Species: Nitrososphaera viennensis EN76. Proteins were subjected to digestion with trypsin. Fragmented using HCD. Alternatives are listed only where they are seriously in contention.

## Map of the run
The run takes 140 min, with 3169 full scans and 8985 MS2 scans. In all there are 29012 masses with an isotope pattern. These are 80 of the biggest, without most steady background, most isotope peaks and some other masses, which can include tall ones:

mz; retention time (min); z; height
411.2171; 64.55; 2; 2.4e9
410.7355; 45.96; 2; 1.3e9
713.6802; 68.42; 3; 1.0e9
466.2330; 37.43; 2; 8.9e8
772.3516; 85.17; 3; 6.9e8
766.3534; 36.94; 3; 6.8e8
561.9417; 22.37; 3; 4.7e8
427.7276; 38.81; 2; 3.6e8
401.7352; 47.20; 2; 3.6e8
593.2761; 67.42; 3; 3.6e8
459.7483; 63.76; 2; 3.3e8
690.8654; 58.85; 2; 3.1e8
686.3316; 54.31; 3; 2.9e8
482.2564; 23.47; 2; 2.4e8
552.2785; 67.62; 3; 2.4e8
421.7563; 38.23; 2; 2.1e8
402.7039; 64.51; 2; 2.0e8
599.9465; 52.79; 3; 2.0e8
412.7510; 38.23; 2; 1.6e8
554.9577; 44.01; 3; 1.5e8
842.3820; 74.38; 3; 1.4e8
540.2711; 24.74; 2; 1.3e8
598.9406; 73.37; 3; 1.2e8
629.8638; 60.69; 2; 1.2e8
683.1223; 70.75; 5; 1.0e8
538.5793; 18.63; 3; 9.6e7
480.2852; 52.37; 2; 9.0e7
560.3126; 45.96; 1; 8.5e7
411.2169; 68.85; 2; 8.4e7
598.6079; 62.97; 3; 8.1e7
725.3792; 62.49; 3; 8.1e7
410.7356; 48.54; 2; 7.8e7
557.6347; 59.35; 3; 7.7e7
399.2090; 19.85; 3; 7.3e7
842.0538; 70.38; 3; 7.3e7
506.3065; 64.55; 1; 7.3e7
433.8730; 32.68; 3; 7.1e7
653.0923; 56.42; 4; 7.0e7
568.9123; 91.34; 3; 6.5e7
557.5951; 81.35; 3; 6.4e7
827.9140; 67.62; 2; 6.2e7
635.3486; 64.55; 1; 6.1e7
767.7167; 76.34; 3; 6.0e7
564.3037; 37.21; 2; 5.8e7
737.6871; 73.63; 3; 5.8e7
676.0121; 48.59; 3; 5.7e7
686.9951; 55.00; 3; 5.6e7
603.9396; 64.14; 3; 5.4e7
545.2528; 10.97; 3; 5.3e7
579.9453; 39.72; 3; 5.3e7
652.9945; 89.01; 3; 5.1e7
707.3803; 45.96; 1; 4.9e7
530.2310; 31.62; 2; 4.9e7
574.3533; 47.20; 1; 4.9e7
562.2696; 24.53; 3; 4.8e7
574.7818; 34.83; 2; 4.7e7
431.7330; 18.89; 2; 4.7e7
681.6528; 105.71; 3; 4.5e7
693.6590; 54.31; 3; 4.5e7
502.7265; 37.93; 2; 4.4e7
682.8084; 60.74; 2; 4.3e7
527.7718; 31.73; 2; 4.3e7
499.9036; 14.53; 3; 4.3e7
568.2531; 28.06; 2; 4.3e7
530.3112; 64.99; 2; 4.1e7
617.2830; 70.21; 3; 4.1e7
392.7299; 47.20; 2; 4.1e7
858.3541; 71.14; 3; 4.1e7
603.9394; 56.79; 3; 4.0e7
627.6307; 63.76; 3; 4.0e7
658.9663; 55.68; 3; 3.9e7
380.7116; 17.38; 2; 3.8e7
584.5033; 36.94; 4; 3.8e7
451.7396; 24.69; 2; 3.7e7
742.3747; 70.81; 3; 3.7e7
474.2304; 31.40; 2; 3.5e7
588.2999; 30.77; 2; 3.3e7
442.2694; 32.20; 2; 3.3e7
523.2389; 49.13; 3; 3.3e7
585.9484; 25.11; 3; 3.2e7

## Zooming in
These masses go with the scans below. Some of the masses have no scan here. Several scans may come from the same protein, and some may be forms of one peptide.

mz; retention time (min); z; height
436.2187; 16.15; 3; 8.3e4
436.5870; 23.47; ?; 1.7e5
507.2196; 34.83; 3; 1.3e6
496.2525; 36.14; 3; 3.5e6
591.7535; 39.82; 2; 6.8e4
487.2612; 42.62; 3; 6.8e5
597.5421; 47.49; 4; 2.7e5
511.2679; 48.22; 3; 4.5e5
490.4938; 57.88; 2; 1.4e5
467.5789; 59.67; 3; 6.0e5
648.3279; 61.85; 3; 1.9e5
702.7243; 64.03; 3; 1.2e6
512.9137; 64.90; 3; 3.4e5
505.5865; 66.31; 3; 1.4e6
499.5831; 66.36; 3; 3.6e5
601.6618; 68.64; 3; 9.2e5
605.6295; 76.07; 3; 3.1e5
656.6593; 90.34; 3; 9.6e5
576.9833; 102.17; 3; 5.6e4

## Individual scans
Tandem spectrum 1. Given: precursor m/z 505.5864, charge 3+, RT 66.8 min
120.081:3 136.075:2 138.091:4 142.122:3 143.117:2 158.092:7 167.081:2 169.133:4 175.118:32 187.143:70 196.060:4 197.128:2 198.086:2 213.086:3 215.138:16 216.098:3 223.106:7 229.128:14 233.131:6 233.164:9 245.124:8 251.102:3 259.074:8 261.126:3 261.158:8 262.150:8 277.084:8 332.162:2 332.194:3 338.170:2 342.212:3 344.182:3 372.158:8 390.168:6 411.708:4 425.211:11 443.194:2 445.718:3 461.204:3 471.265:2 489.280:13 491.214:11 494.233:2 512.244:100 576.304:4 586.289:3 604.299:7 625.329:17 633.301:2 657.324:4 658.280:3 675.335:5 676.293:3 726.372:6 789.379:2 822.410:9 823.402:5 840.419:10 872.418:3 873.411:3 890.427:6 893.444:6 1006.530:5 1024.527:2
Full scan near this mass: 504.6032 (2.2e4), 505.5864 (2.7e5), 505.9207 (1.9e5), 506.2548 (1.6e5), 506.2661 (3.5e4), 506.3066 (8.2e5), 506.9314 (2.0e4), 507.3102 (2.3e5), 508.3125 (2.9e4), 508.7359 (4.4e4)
Possible peptides:
- TIEM[+15.9949]LANTISYSR 99%
From: A-type ATP synthase subunit I (atpI, A0A060HN12)
Annotated peaks: 136.075 = Y immonium | 158.092 = y1-NH3+ | 175.118 = y1+ | 187.143 = a2+ | 197.128 = b2-H2O+ | 198.086 = internal NT-H2O | 215.138 = b2+ | 216.098 = internal NT | 223.106 = internal SY-CO | 233.131 = internal M[+15.9949]L-CO | 245.124 = y2-NH3+ | 251.102 = internal SY | 259.074 = internal EM[+15.9949]-H2O | 261.126 = internal M[+15.9949]L | 262.150 = y2+ | 277.084 = internal EM[+15.9949] | 332.162 = internal M[+15.9949]LA | 344.182 = b3+ | 372.158 = internal IEM[+15.9949]-H2O | 390.168 = internal IEM[+15.9949] | 411.708 = y7-H2O++ | 425.211 = y3+ | 461.204 = internal EM[+15.9949]LA | 491.214 = b4+ | 494.233 = y4-H2O+ | 512.244 = y4+ | 576.304 = a5+ | 586.289 = y10++ | 604.299 = b5+ | 625.329 = y5+ | 657.324 = b6-H2O+ | 675.335 = b6+ | 726.372 = y6+ | 789.379 = b7+ | 822.410 = y7-H2O+ | 840.419 = y7+ | 872.418 = b8-H2O+ | 890.427 = b8+ | 893.444 = y8-H2O+ | 1006.530 = y9-H2O+

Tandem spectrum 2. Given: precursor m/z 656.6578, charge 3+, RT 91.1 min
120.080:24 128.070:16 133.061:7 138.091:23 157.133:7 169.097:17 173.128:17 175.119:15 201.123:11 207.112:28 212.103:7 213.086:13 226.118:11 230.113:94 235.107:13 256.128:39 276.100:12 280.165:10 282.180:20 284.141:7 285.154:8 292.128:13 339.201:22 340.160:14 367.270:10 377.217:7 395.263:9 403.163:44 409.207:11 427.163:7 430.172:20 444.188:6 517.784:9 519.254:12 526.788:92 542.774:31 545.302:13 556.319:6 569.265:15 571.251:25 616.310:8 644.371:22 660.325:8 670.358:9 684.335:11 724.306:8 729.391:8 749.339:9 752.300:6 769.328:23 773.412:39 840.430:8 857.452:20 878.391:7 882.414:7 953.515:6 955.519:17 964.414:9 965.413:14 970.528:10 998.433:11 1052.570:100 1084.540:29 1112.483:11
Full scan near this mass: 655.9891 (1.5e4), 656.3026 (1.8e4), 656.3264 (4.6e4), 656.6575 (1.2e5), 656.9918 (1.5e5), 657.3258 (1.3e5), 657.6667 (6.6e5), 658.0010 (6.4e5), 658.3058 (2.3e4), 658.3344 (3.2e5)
Possible peptides:
- SFGINPLQIPANM[+15.9949]PQNPN 95%
From: A-type ATP synthase subunit I (atpI, A0A060HN12)
Annotated peaks: 120.080 = F immonium | 133.061 = y1+ | 207.112 = a2+ | 212.103 = y2-H2O+ | 213.086 = y2-NH3+ | 230.113 = y2+ | 235.107 = b2+ | 282.180 = internal IPA | 285.154 = internal GIN | 292.128 = b3+ | 339.201 = internal PLQ | 340.160 = internal PQN | 430.172 = internal PANM[+15.9949] | 519.254 = b5+ | 569.265 = y5+ | 616.310 = b6+ | 729.391 = b7+ | 840.430 = b8-NH3+ | 857.452 = b8+ | 953.515 = b9-NH3+ | 970.528 = b9+ | 998.433 = y9+

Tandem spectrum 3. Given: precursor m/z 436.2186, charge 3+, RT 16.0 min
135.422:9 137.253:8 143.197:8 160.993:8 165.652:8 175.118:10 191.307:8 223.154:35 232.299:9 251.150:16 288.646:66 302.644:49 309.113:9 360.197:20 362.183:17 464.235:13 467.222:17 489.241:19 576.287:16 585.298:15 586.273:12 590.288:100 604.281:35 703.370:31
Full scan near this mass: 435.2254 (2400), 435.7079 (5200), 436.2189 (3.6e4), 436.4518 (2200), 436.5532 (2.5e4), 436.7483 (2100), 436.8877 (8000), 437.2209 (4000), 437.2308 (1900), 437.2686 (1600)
Possible peptides:
- HIESHLTEQGR 99%
From: 2,3-bisphosphoglycerate-dependent phosphoglycerate mutase (gpmB, A0A060HNI8)
Annotated peaks: 175.118 = y1+ | 223.154 = a2+ | 251.150 = b2+ | 302.644 = b5++ | 360.197 = y3+ | 362.183 = b3-H2O+ | 464.235 = y8++ | 467.222 = b4+ | 489.241 = y4+ | 576.287 = y10-H2O++ | 585.298 = y10++ | 586.273 = b5-H2O+ | 590.288 = y5+ | 604.281 = b5+ | 703.370 = y6+

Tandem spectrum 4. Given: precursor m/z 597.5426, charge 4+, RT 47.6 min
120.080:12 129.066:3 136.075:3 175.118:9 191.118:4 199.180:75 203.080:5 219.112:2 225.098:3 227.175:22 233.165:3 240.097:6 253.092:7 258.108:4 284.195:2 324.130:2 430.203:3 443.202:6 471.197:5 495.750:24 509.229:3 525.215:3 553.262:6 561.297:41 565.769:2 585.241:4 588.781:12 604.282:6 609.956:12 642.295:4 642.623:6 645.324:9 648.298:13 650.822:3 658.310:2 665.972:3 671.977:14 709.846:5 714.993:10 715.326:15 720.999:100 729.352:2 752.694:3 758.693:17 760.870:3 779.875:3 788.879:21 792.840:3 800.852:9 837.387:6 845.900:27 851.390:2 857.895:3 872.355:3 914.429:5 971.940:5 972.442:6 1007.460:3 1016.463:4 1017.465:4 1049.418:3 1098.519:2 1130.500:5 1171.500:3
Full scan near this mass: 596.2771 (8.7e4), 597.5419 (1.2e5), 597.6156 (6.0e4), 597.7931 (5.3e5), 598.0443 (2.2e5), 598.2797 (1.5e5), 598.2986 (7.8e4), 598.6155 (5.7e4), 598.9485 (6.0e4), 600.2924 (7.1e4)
Possible peptides:
- IIFADHNGTEIADSARDPSTTR 99%
From: Putative sensor protein (NVIE_001950, A0A060HFL5)
Annotated peaks: 120.080 = F immonium | 175.118 = y1+ | 191.118 = internal FA-CO | 199.180 = a2+ | 219.112 = internal FA | 225.098 = internal DH-CO | 227.175 = b2+ | 253.092 = internal DH | 324.130 = internal ADH | 430.203 = internal DSAR | 471.197 = internal FADH | 495.750 = y9++ | 553.262 = y10++ | 561.297 = y5+ | 588.781 = y11++ | 609.956 = y17+++ | 645.324 = y12++ | 648.298 = y18+++ | 658.310 = y6-H2O+ | 671.977 = y19+++ | 709.846 = y13++ | 720.999 = y20+++ | 758.693 = y21+++ | 779.875 = y15-H2O++ | 788.879 = y15++ | 837.387 = y16-NH3++ | 845.900 = y16++ | 914.429 = y17++ | 971.940 = y18++ | 972.442 = y18++ isotope | 1007.460 = y19++ | 1098.519 = b10+

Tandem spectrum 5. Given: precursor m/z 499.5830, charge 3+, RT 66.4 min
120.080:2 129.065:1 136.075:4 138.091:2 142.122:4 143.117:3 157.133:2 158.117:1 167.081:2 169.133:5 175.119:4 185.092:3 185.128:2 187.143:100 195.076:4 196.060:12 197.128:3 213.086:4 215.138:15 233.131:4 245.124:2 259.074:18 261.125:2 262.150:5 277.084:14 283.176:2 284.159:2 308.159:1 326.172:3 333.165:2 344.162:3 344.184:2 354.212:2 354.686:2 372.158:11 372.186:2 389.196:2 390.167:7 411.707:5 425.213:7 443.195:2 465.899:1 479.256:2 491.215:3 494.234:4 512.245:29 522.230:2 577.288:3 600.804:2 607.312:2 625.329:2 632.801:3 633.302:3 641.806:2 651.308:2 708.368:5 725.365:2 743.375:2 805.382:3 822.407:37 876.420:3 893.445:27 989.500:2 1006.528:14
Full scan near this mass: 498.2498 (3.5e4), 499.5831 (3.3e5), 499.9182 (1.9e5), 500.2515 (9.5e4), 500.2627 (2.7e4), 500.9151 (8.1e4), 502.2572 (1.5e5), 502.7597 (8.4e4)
Compared with scan 1, this peptide measures about 18.01 Da lighter. Shared peaks include scan 1's b2+, b3+, b4+, y1+, y2+, y3+, y4+ and y5+. Shifted by that mass, divided by the ion's charge: that scan's y6+ to 708.368, y7+ to 822.407, y10++ to 577.288.
Possible peptides:
- TIEM[+15.9949]LANT[-18.0106]ISYSR 90%
From: A-type ATP synthase subunit I (atpI, A0A060HN12)
Annotated peaks: 136.075 = Y immonium | 157.133 = internal LA-CO | 175.119 = y1+ | 185.128 = internal LA | 187.143 = a2+ | 197.128 = b2-H2O+ | 215.138 = b2+ | 233.131 = internal M[+15.9949]L-CO | 245.124 = y2-NH3+ | 259.074 = internal EM[+15.9949]-H2O | 261.125 = internal M[+15.9949]L | 262.150 = y2+ | 277.084 = internal EM[+15.9949] | 284.159 = internal T[-18.0106]IS | 326.172 = b3-H2O+ | 344.184 = b3+ | 354.686 = y6++ | 372.158 = internal IEM[+15.9949]-H2O | 390.167 = internal IEM[+15.9949] | 411.707 = y7++ | 425.213 = y3+ | 465.899 = y12+++ | 491.215 = b4+ | 494.234 = y4-H2O+ | 512.245 = y4+ | 577.288 = y10++ | 607.312 = y5-H2O+ | 625.329 = y5+ | 632.801 = y11-H2O++ | 633.302 = y11-H2O++ isotope | 641.806 = y11++ | 708.368 = y6+ | 805.382 = y7-NH3+ | 822.407 = y7+ | 876.420 = y8-NH3+ | 893.445 = y8+ | 989.500 = y9-NH3+ | 1006.528 = y9+

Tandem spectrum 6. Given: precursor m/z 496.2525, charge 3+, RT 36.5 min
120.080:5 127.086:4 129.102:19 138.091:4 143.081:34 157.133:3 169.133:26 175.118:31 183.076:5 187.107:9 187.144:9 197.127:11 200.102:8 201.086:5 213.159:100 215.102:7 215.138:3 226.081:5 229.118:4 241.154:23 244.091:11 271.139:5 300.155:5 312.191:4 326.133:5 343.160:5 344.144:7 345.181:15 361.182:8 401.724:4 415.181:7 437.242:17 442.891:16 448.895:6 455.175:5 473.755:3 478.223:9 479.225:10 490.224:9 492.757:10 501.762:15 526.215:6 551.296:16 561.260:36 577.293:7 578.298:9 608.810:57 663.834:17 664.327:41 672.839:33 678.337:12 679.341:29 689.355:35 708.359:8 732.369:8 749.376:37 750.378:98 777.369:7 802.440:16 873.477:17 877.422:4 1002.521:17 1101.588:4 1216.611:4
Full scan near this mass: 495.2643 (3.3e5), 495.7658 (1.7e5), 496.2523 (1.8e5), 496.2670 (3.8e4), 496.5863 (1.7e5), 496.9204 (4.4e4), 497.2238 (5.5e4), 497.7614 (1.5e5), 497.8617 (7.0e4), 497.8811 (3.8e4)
Possible peptides:
- AAQDVEAIKAEADR 99%
From: Uncharacterized protein (NVIE_014340, A0A060HK50)
Annotated peaks: 143.081 = b2+ | 175.118 = y1+ | 183.076 = internal EA-H2O | 187.107 = internal DV-CO | 200.102 = internal AQ | 201.086 = internal EA | 215.102 = internal DV | 229.118 = internal VE | 244.091 = internal QD | 271.139 = b3+ | 300.155 = internal VEA | 326.133 = internal DVE-H2O | 343.160 = internal QDV | 344.144 = internal DVE | 345.181 = y6++ | 361.182 = y3+ | 401.724 = y7++ | 415.181 = internal DVEA | 437.242 = y8++ | 448.895 = y12+++ | 490.224 = y4+ | 492.757 = y9-H2O++ | 501.762 = y9++ | 551.296 = y10++ | 561.260 = y5+ | 608.810 = y11++ | 663.834 = y12-H2O++ | 664.327 = y12-NH3++ | 672.839 = y12++ | 689.355 = y6+ | 708.359 = y13++ | 802.440 = y7+ | 873.477 = y8+ | 1002.521 = y9+ | 1101.588 = y10+ | 1216.611 = y11+

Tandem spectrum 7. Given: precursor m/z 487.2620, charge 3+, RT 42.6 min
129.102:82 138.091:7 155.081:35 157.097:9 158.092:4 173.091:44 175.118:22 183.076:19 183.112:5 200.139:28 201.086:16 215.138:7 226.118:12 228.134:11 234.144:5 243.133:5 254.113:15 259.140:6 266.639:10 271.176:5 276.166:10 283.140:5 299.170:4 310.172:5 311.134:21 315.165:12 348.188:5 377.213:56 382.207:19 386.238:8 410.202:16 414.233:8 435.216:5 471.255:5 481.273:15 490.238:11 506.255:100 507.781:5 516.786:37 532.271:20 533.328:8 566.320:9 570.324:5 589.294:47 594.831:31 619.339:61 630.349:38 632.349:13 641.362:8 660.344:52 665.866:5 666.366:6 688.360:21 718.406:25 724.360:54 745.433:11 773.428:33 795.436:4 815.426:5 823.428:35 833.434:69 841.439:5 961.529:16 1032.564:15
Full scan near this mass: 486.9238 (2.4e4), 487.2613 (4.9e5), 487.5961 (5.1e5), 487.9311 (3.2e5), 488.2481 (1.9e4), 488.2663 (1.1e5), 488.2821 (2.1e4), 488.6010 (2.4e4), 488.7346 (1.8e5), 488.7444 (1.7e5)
Possible peptides:
- EAAGVAKDVLETTR 99%
From: A-type ATP synthase subunit I (atpI, A0A060HN12)
Annotated peaks: 129.102 = internal GV-CO | 157.097 = internal GV | 158.092 = y1-NH3+ | 173.091 = a2+ | 175.118 = y1+ | 183.076 = b2-H2O+ | 200.139 = internal AK | 201.086 = b2+ | 215.138 = internal LE-CO | 228.134 = internal AGV | 243.133 = internal LE | 254.113 = b3-H2O+ | 259.140 = y2-NH3+ | 276.166 = y2+ | 299.170 = internal AAGV | 310.172 = y5++ | 311.134 = b4-H2O+ | 315.165 = internal AKD | 377.213 = y3+ | 410.202 = b5-H2O+ | 414.233 = internal VAKD | 481.273 = y8++ | 506.255 = y4+ | 507.781 = y9-H2O++ | 516.786 = y9++ | 566.320 = y10++ | 594.831 = y11++ | 619.339 = y5+ | 630.349 = y12++ | 665.866 = y13++ | 666.366 = y13++ isotope | 718.406 = y6+ | 724.360 = b8-H2O+ | 815.426 = y7-H2O+ | 823.428 = b9-H2O+ | 833.434 = y7+ | 841.439 = b9+ | 961.529 = y8+ | 1032.564 = y9+

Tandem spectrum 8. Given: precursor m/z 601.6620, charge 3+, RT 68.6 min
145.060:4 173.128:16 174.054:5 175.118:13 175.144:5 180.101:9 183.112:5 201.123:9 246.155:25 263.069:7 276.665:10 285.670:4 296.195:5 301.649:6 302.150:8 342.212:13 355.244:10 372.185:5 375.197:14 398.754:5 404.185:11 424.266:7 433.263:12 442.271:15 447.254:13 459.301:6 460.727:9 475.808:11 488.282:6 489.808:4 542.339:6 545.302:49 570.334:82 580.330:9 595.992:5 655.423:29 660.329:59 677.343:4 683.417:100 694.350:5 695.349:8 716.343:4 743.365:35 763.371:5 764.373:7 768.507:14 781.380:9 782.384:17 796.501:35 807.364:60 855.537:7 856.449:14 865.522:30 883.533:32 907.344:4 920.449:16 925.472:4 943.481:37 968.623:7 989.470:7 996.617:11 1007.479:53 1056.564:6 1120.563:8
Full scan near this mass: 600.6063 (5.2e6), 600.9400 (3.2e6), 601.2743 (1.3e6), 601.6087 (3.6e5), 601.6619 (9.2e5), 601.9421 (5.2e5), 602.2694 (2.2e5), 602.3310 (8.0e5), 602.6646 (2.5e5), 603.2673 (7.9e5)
Possible peptides:
- RVVSQLLSLM[+15.9949]DGLEAR 99%
From: AAA family ATPase, CDC48 subfamily protein (cdc48-6, A0A060HU21)
Annotated peaks: 173.128 = internal LS-CO | 175.118 = y1+ | 183.112 = internal LS-H2O | 201.123 = internal LS | 246.155 = y2+ | 263.069 = internal M[+15.9949]D | 276.665 = b5-H2O++ | 285.670 = b5++ | 342.212 = b6++ | 355.244 = b3+ | 372.185 = y7-CH4SO++ | 375.197 = y3+ | 398.754 = b7++ | 404.185 = y7++ | 424.266 = b4-H2O+ | 433.263 = b8-H2O++ | 442.271 = b4+ | 460.727 = y8++ | 488.282 = y4+ | 489.808 = b9-H2O++ | 542.339 = a5+ | 545.302 = y5+ | 570.334 = b5+ | 580.330 = p-CH4SO+++ | 595.992 = p-NH3+++ | 655.423 = a6+ | 660.329 = y6+ | 683.417 = b6+ | 743.365 = y7-CH4SO+ | 768.507 = a7+ | 796.501 = b7+ | 807.364 = y7+ | 855.537 = a8+ | 856.449 = y8-CH4SO+ | 865.522 = b8-H2O+ | 883.533 = b8+ | 920.449 = y8+ | 943.481 = y9-CH4SO+ | 968.623 = a9+ | 989.470 = y9-H2O+ | 996.617 = b9+ | 1007.479 = y9+ | 1056.564 = y10-CH4SO+ | 1120.563 = y10+

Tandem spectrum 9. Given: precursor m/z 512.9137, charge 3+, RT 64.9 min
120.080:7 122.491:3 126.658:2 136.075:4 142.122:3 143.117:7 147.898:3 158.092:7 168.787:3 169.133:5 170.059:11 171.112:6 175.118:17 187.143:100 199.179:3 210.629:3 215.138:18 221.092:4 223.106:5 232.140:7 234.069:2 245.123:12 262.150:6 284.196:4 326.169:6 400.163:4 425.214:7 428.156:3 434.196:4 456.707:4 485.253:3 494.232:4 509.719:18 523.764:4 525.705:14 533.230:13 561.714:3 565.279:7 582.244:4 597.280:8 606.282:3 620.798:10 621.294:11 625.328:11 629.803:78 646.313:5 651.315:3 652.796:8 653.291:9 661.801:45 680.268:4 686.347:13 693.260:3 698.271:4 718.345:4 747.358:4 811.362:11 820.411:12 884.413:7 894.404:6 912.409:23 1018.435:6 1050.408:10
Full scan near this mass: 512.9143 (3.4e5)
Possible peptides: no confident match

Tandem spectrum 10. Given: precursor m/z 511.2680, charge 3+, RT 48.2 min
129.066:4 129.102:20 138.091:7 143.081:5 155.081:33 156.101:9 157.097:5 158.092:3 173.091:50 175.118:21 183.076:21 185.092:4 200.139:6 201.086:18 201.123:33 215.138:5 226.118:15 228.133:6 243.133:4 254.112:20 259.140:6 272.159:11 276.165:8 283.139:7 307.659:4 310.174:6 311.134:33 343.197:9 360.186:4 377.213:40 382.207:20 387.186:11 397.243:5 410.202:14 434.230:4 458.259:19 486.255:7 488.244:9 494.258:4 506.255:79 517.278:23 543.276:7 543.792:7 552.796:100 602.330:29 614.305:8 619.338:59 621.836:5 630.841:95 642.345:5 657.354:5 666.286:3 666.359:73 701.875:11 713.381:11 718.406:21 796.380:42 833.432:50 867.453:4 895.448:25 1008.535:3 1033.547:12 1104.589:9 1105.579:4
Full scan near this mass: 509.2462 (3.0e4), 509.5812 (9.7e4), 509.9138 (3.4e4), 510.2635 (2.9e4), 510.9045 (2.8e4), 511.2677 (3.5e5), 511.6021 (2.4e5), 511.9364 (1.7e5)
Possible peptides:
- EAAGVAK[+72.0211]DVLETTR 35%
- anything else 65%
From: A-type ATP synthase subunit I (atpI, A0A060HN12), if the peptide is right
Annotated peaks: 129.066 = internal AG | 129.102 = internal GV-CO | 143.081 = internal AA | 157.097 = internal GV | 158.092 = y1-NH3+ | 173.091 = a2+ | 175.118 = y1+ | 183.076 = b2-H2O+ | 201.086 = b2+ | 215.138 = internal LE-CO | 228.133 = internal AGV | 243.133 = internal LE | 254.112 = b3-H2O+ | 259.140 = y2-NH3+ | 272.159 = internal AK[+72.0211] | 276.165 = y2+ | 310.174 = y5++ | 311.134 = b4-H2O+ | 360.186 = y3-NH3+ | 377.213 = y3+ | 387.186 = internal AK[+72.0211]D | 410.202 = b5-H2O+ | 486.255 = internal VAK[+72.0211]D | 488.244 = y4-H2O+ | 506.255 = y4+ | 517.278 = y8++ | 543.792 = y9-H2O++ | 552.796 = y9++ | 602.330 = y10++ | 619.338 = y5+ | 621.836 = y11-H2O++ | 630.841 = y11++ | 657.354 = y12-H2O++ | 666.359 = y12++ | 701.875 = y13++ | 718.406 = y6+ | 796.380 = b8-H2O+ | 833.432 = y7+ | 895.448 = b9-H2O+ | 1008.535 = b10-H2O+ | 1033.547 = y8+ | 1104.589 = y9+

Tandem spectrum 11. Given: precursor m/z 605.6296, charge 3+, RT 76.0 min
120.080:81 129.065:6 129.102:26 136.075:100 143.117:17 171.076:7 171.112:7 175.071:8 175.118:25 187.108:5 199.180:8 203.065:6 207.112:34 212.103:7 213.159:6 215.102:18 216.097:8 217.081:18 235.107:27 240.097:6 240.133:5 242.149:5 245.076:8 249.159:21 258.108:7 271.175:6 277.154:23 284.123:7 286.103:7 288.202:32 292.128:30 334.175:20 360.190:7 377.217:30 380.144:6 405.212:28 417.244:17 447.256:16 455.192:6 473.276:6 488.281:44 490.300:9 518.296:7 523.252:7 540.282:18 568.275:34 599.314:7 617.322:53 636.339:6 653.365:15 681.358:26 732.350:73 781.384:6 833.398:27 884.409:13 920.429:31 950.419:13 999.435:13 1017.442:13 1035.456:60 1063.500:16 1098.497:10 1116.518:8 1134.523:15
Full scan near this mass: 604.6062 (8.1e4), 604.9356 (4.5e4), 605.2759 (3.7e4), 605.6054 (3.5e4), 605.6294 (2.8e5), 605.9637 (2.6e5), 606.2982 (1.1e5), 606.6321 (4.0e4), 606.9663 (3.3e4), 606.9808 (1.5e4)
Possible peptides:
- YAGIYIVDSTDEAEIR 99%
From: A-type ATP synthase subunit I (atpI, A0A060HN12)
Annotated peaks: 129.065 = internal AG | 136.075 = Y immonium | 143.117 = internal GI-CO | 171.112 = internal GI | 175.071 = internal DS-CO | 175.118 = y1+ | 187.108 = internal VD-CO | 203.065 = internal DS | 207.112 = a2+ | 213.159 = internal IV | 215.102 = internal VD | 217.081 = internal TD | 235.107 = b2+ | 242.149 = internal AGI | 245.076 = internal DE | 249.159 = internal IY-CO | 271.175 = y2-NH3+ | 277.154 = internal IY | 288.202 = y2+ | 292.128 = b3+ | 334.175 = internal GIY | 377.217 = a4+ | 405.212 = b4+ | 417.244 = y3+ | 447.256 = internal GIYI | 488.281 = y4+ | 540.282 = a5+ | 568.275 = b5+ | 599.314 = y5-H2O+ | 617.322 = y5+ | 653.365 = a6+ | 681.358 = b6+ | 732.350 = y6+ | 833.398 = y7+ | 920.429 = y8+ | 1017.442 = y9-H2O+ | 1035.456 = y9+ | 1116.518 = y10-H2O+ | 1134.523 = y10+

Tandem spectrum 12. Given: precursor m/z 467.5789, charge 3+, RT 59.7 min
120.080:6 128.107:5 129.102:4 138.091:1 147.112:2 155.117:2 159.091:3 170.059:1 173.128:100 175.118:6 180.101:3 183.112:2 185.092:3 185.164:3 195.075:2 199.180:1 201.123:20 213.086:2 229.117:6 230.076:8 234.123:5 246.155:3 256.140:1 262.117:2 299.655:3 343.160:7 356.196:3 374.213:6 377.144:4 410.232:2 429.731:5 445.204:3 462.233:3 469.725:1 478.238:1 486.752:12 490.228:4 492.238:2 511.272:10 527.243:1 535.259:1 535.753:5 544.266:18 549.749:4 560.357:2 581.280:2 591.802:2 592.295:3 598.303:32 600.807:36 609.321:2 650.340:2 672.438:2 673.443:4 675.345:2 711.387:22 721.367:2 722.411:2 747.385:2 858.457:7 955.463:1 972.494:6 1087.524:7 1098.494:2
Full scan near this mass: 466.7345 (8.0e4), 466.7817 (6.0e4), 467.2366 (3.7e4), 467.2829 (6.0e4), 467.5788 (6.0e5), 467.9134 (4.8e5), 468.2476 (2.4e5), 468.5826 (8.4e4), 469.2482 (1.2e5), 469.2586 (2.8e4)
Possible peptides:
- TVIDNFLSHQAR 99%
From: Putative glycogen debranching enzyme (NVIE_006100, A0A060HGW7)
Annotated peaks: 120.080 = F immonium | 173.128 = a2+ | 175.118 = y1+ | 183.112 = b2-H2O+ | 201.123 = b2+ | 229.117 = internal ID | 230.076 = internal DN | 234.123 = internal NF-CO | 246.155 = y2+ | 256.140 = y4++ | 262.117 = internal NF | 299.655 = y5++ | 343.160 = internal IDN | 356.196 = y6++ | 374.213 = y3+ | 377.144 = internal DNF | 429.731 = y7++ | 462.233 = internal NFLS | 478.238 = y8-NH3++ | 486.752 = y8++ | 490.228 = internal IDNF | 511.272 = y4+ | 535.259 = y9-H2O++ | 535.753 = y9-NH3++ | 544.266 = y9++ | 581.280 = y5-NH3+ | 591.802 = y10-H2O++ | 592.295 = y10-NH3++ | 598.303 = y5+ | 600.807 = y10++ | 650.340 = y11++ | 711.387 = y6+ | 858.457 = y7+ | 955.463 = y8-NH3+ | 972.494 = y8+ | 1087.524 = y9+

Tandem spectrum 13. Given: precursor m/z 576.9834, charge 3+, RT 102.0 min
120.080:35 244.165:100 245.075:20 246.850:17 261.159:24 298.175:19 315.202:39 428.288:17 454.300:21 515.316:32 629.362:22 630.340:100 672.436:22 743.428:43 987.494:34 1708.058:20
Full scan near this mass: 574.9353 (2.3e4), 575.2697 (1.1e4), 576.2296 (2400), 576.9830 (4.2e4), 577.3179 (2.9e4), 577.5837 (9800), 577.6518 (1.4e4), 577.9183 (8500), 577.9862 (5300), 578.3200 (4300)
Possible peptides:
- APSIIFIDEIDSIAPK 95%
From: AAA family ATPase, CDC48 subfamily protein (cdc48-6, A0A060HU21)
Annotated peaks: 120.080 = F immonium | 244.165 = y2+ | 245.075 = internal DE | 261.159 = internal IF | 298.175 = y3-NH3+ | 315.202 = y3+ | 428.288 = y4+ | 515.316 = y5+ | 629.362 = b6+ | 630.340 = y6+ | 743.428 = y7+ | 987.494 = y9+

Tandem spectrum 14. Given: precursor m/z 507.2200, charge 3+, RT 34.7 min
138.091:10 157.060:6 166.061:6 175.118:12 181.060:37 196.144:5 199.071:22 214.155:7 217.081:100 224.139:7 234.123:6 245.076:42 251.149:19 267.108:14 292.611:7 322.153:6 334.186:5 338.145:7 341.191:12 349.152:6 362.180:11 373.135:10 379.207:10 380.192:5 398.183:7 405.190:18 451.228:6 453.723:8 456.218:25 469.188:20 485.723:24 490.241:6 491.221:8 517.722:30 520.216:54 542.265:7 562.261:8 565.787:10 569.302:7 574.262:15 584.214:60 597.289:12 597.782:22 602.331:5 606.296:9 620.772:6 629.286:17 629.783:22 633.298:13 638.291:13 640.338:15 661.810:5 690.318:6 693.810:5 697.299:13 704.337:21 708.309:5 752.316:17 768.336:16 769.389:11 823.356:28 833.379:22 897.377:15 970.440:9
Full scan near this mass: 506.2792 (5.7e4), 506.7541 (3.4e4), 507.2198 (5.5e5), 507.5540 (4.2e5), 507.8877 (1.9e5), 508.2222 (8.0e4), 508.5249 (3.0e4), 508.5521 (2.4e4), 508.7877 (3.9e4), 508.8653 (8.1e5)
Possible peptides:
- DEQLHEAIDM[+15.9949]M[+15.9949]R 99%
From: Putative transcriptional regulator, XRE family (NVIE_0541, A0A060HGL8)
Annotated peaks: 175.118 = y1+ | 217.081 = a2+ | 245.076 = b2+ | 251.149 = internal LH | 267.108 = internal HE | 292.611 = y4++ | 322.153 = y2+ | 338.145 = internal HEA | 349.152 = y5++ | 362.180 = internal LHE-H2O | 373.135 = b3+ | 379.207 = internal QLH | 380.192 = internal LHE | 405.190 = y3-CH4SO+ | 451.228 = internal LHEA | 469.188 = y3+ | 485.723 = y8-CH4SO++ | 517.722 = y8++ | 520.216 = y4-CH4SO+ | 542.265 = y9-CH4SO++ | 574.262 = y9++ | 584.214 = y4+ | 606.296 = y10-CH4SO++ | 629.286 = y10-H2O++ | 629.783 = y10-NH3++ | 633.298 = y5-CH4SO+ | 638.291 = y10++ | 693.810 = y11-H2O++ | 697.299 = y5+ | 704.337 = y6-CH4SO+ | 752.316 = b6+ | 768.336 = y6+ | 823.356 = b7+ | 833.379 = y7-CH4SO+ | 897.377 = y7+ | 970.440 = y8-CH4SO+

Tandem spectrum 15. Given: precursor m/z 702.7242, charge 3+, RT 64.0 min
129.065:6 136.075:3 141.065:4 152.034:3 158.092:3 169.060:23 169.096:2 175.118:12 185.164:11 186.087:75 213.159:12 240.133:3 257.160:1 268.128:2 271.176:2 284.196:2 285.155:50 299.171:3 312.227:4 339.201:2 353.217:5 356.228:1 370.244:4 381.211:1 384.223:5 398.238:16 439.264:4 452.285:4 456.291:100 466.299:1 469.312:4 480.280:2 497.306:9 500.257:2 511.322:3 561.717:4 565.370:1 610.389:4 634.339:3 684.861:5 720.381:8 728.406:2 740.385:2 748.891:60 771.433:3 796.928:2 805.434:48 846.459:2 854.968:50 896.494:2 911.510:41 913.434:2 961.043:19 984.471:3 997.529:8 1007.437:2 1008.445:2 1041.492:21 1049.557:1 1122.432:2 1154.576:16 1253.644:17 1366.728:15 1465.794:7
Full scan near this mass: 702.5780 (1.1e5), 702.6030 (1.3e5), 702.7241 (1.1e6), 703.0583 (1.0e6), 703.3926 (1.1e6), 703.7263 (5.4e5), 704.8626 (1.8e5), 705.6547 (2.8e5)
Possible peptides:
- GQVIVLGATNRPESLDPALR 99%
From: a variant or close relative of AAA family ATPase, CDC48 subfamily protein (cdc48-6, A0A060HU21)
Annotated peaks: 129.065 = internal GA | 158.092 = a2+ | 169.060 = b2-NH3+ | 169.096 = internal PA | 175.118 = y1+ | 185.164 = internal VI-CO | 186.087 = b2+ | 213.159 = internal VI | 257.160 = a3+ | 268.128 = b3-NH3+ | 271.176 = y2-NH3+ | 285.155 = b3+ | 312.227 = internal VIV | 370.244 = a4+ | 381.211 = b4-NH3+ | 398.238 = b4+ | 439.264 = y4-NH3+ | 456.291 = y4+ | 469.312 = a5+ | 480.280 = b5-NH3+ | 497.306 = b5+ | 610.389 = b6+ | 634.339 = y11++ | 684.861 = y12++ | 720.381 = y13++ | 740.385 = y14-NH3++ | 748.891 = y14++ | 771.433 = y7+ | 805.434 = y15++ | 846.459 = y16-NH3++ | 854.968 = y16++ | 911.510 = y17++ | 961.043 = y18++ | 997.529 = y9+

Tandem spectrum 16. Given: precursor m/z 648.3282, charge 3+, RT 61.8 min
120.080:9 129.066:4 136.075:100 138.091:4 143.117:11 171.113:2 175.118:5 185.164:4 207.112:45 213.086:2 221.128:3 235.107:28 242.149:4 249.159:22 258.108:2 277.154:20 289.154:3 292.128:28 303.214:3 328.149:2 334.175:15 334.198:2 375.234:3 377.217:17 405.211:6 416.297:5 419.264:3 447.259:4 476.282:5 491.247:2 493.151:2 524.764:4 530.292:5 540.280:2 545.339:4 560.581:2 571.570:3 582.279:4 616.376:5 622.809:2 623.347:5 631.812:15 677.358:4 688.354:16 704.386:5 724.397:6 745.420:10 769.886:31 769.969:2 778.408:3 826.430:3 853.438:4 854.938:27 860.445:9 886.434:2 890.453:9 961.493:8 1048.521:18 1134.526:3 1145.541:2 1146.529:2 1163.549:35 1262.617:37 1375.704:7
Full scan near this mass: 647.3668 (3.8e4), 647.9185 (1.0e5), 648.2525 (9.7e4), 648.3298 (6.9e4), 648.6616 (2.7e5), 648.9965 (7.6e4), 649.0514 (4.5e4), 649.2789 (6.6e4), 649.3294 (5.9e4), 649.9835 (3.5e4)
Relative to scan 11, this peptide measures about 128.10 Da heavier. Shared peaks include that scan's b2+, b3+ and b4+. Moved by the same mass: scan 11's y1+ to 303.214 (y2+ here), y2+ to 416.297 (y3+ here), y3+ to 545.339 (y4+ here), y4+ to 616.376 (y5+ here), y5+ to 745.420 (y6+ here).
Possible peptides:
- YAGIYIVDSTDEAEIRK 99%
From: A-type ATP synthase subunit I (atpI, A0A060HN12)
Annotated peaks: 129.066 = internal AG | 136.075 = Y immonium | 143.117 = internal GI-CO | 171.113 = internal GI | 207.112 = a2+ | 235.107 = b2+ | 242.149 = internal AGI | 249.159 = internal IY-CO | 277.154 = internal IY | 292.128 = b3+ | 303.214 = y2+ | 334.175 = internal GIY | 377.217 = a4+ | 405.211 = b4+ | 416.297 = y3+ | 447.259 = internal GIYI | 491.247 = internal YIVD | 524.764 = y9++ | 545.339 = y4+ | 582.279 = y10++ | 616.376 = y5+ | 622.809 = y11-H2O++ | 631.812 = y11++ | 688.354 = y12++ | 745.420 = y6+ | 769.886 = y13++ | 826.430 = y14++ | 854.938 = y15++ | 860.445 = y7+ | 890.453 = y16++ | 961.493 = y8+ | 1048.521 = y9+ | 1145.541 = y10-H2O+ | 1146.529 = y10-NH3+ | 1163.549 = y10+ | 1262.617 = y11+ | 1375.704 = y12+

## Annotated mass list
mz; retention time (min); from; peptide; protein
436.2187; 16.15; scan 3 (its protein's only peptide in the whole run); HIESHLTEQGR; gpmB (rests on one peptide)
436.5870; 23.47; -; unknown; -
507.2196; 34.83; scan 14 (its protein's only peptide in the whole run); DEQLHEAIDM[+15.9949]M[+15.9949]R; Putative transcriptional regulator, XRE family (A0A060HGL8) (rests on one peptide)
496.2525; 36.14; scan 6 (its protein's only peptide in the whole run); AAQDVEAIKAEADR; Uncharacterized protein (A0A060HK50) (rests on one peptide)
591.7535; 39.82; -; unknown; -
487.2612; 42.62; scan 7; EAAGVAKDVLETTR; atpI
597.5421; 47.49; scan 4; IIFADHNGTEIADSARDPSTTR; Putative sensor protein (A0A060HFL5)
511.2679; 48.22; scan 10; EAAGVAK[+72.0211]DVLETTR (only a guess); atpI, if the peptide is right
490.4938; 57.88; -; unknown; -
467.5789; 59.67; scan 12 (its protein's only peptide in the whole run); TVIDNFLSHQAR; Putative glycogen debranching enzyme (A0A060HGW7) (rests on one peptide)
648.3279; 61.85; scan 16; YAGIYIVDSTDEAEIRK; atpI
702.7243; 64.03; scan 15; GQVIVLGATNRPESLDPALR; a variant or close relative of cdc48-6
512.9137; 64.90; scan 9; unknown; -
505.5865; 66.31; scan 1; TIEM[+15.9949]LANTISYSR; atpI
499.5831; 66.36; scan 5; TIEM[+15.9949]LANT[-18.0106]ISYSR; atpI
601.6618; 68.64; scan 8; RVVSQLLSLM[+15.9949]DGLEAR; cdc48-6
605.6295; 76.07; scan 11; YAGIYIVDSTDEAEIR; atpI
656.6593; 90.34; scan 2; SFGINPLQIPANM[+15.9949]PQNPN; atpI
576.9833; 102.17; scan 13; APSIIFIDEIDSIAPK; cdc48-6

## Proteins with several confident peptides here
- Scans 1, 2, 5, 7, 11 and 16: 5 peptides of A-type ATP synthase subunit I (atpI, A0A060HN12). These scans cover residues 163-179, 216-233, 273-286 and 607-619 of its 711 residues. Scan 10 may belong here too.
- Scans 8, 13 and 15: 3 peptides of AAA family ATPase, CDC48 subfamily protein (cdc48-6, A0A060HU21) or of its close relatives.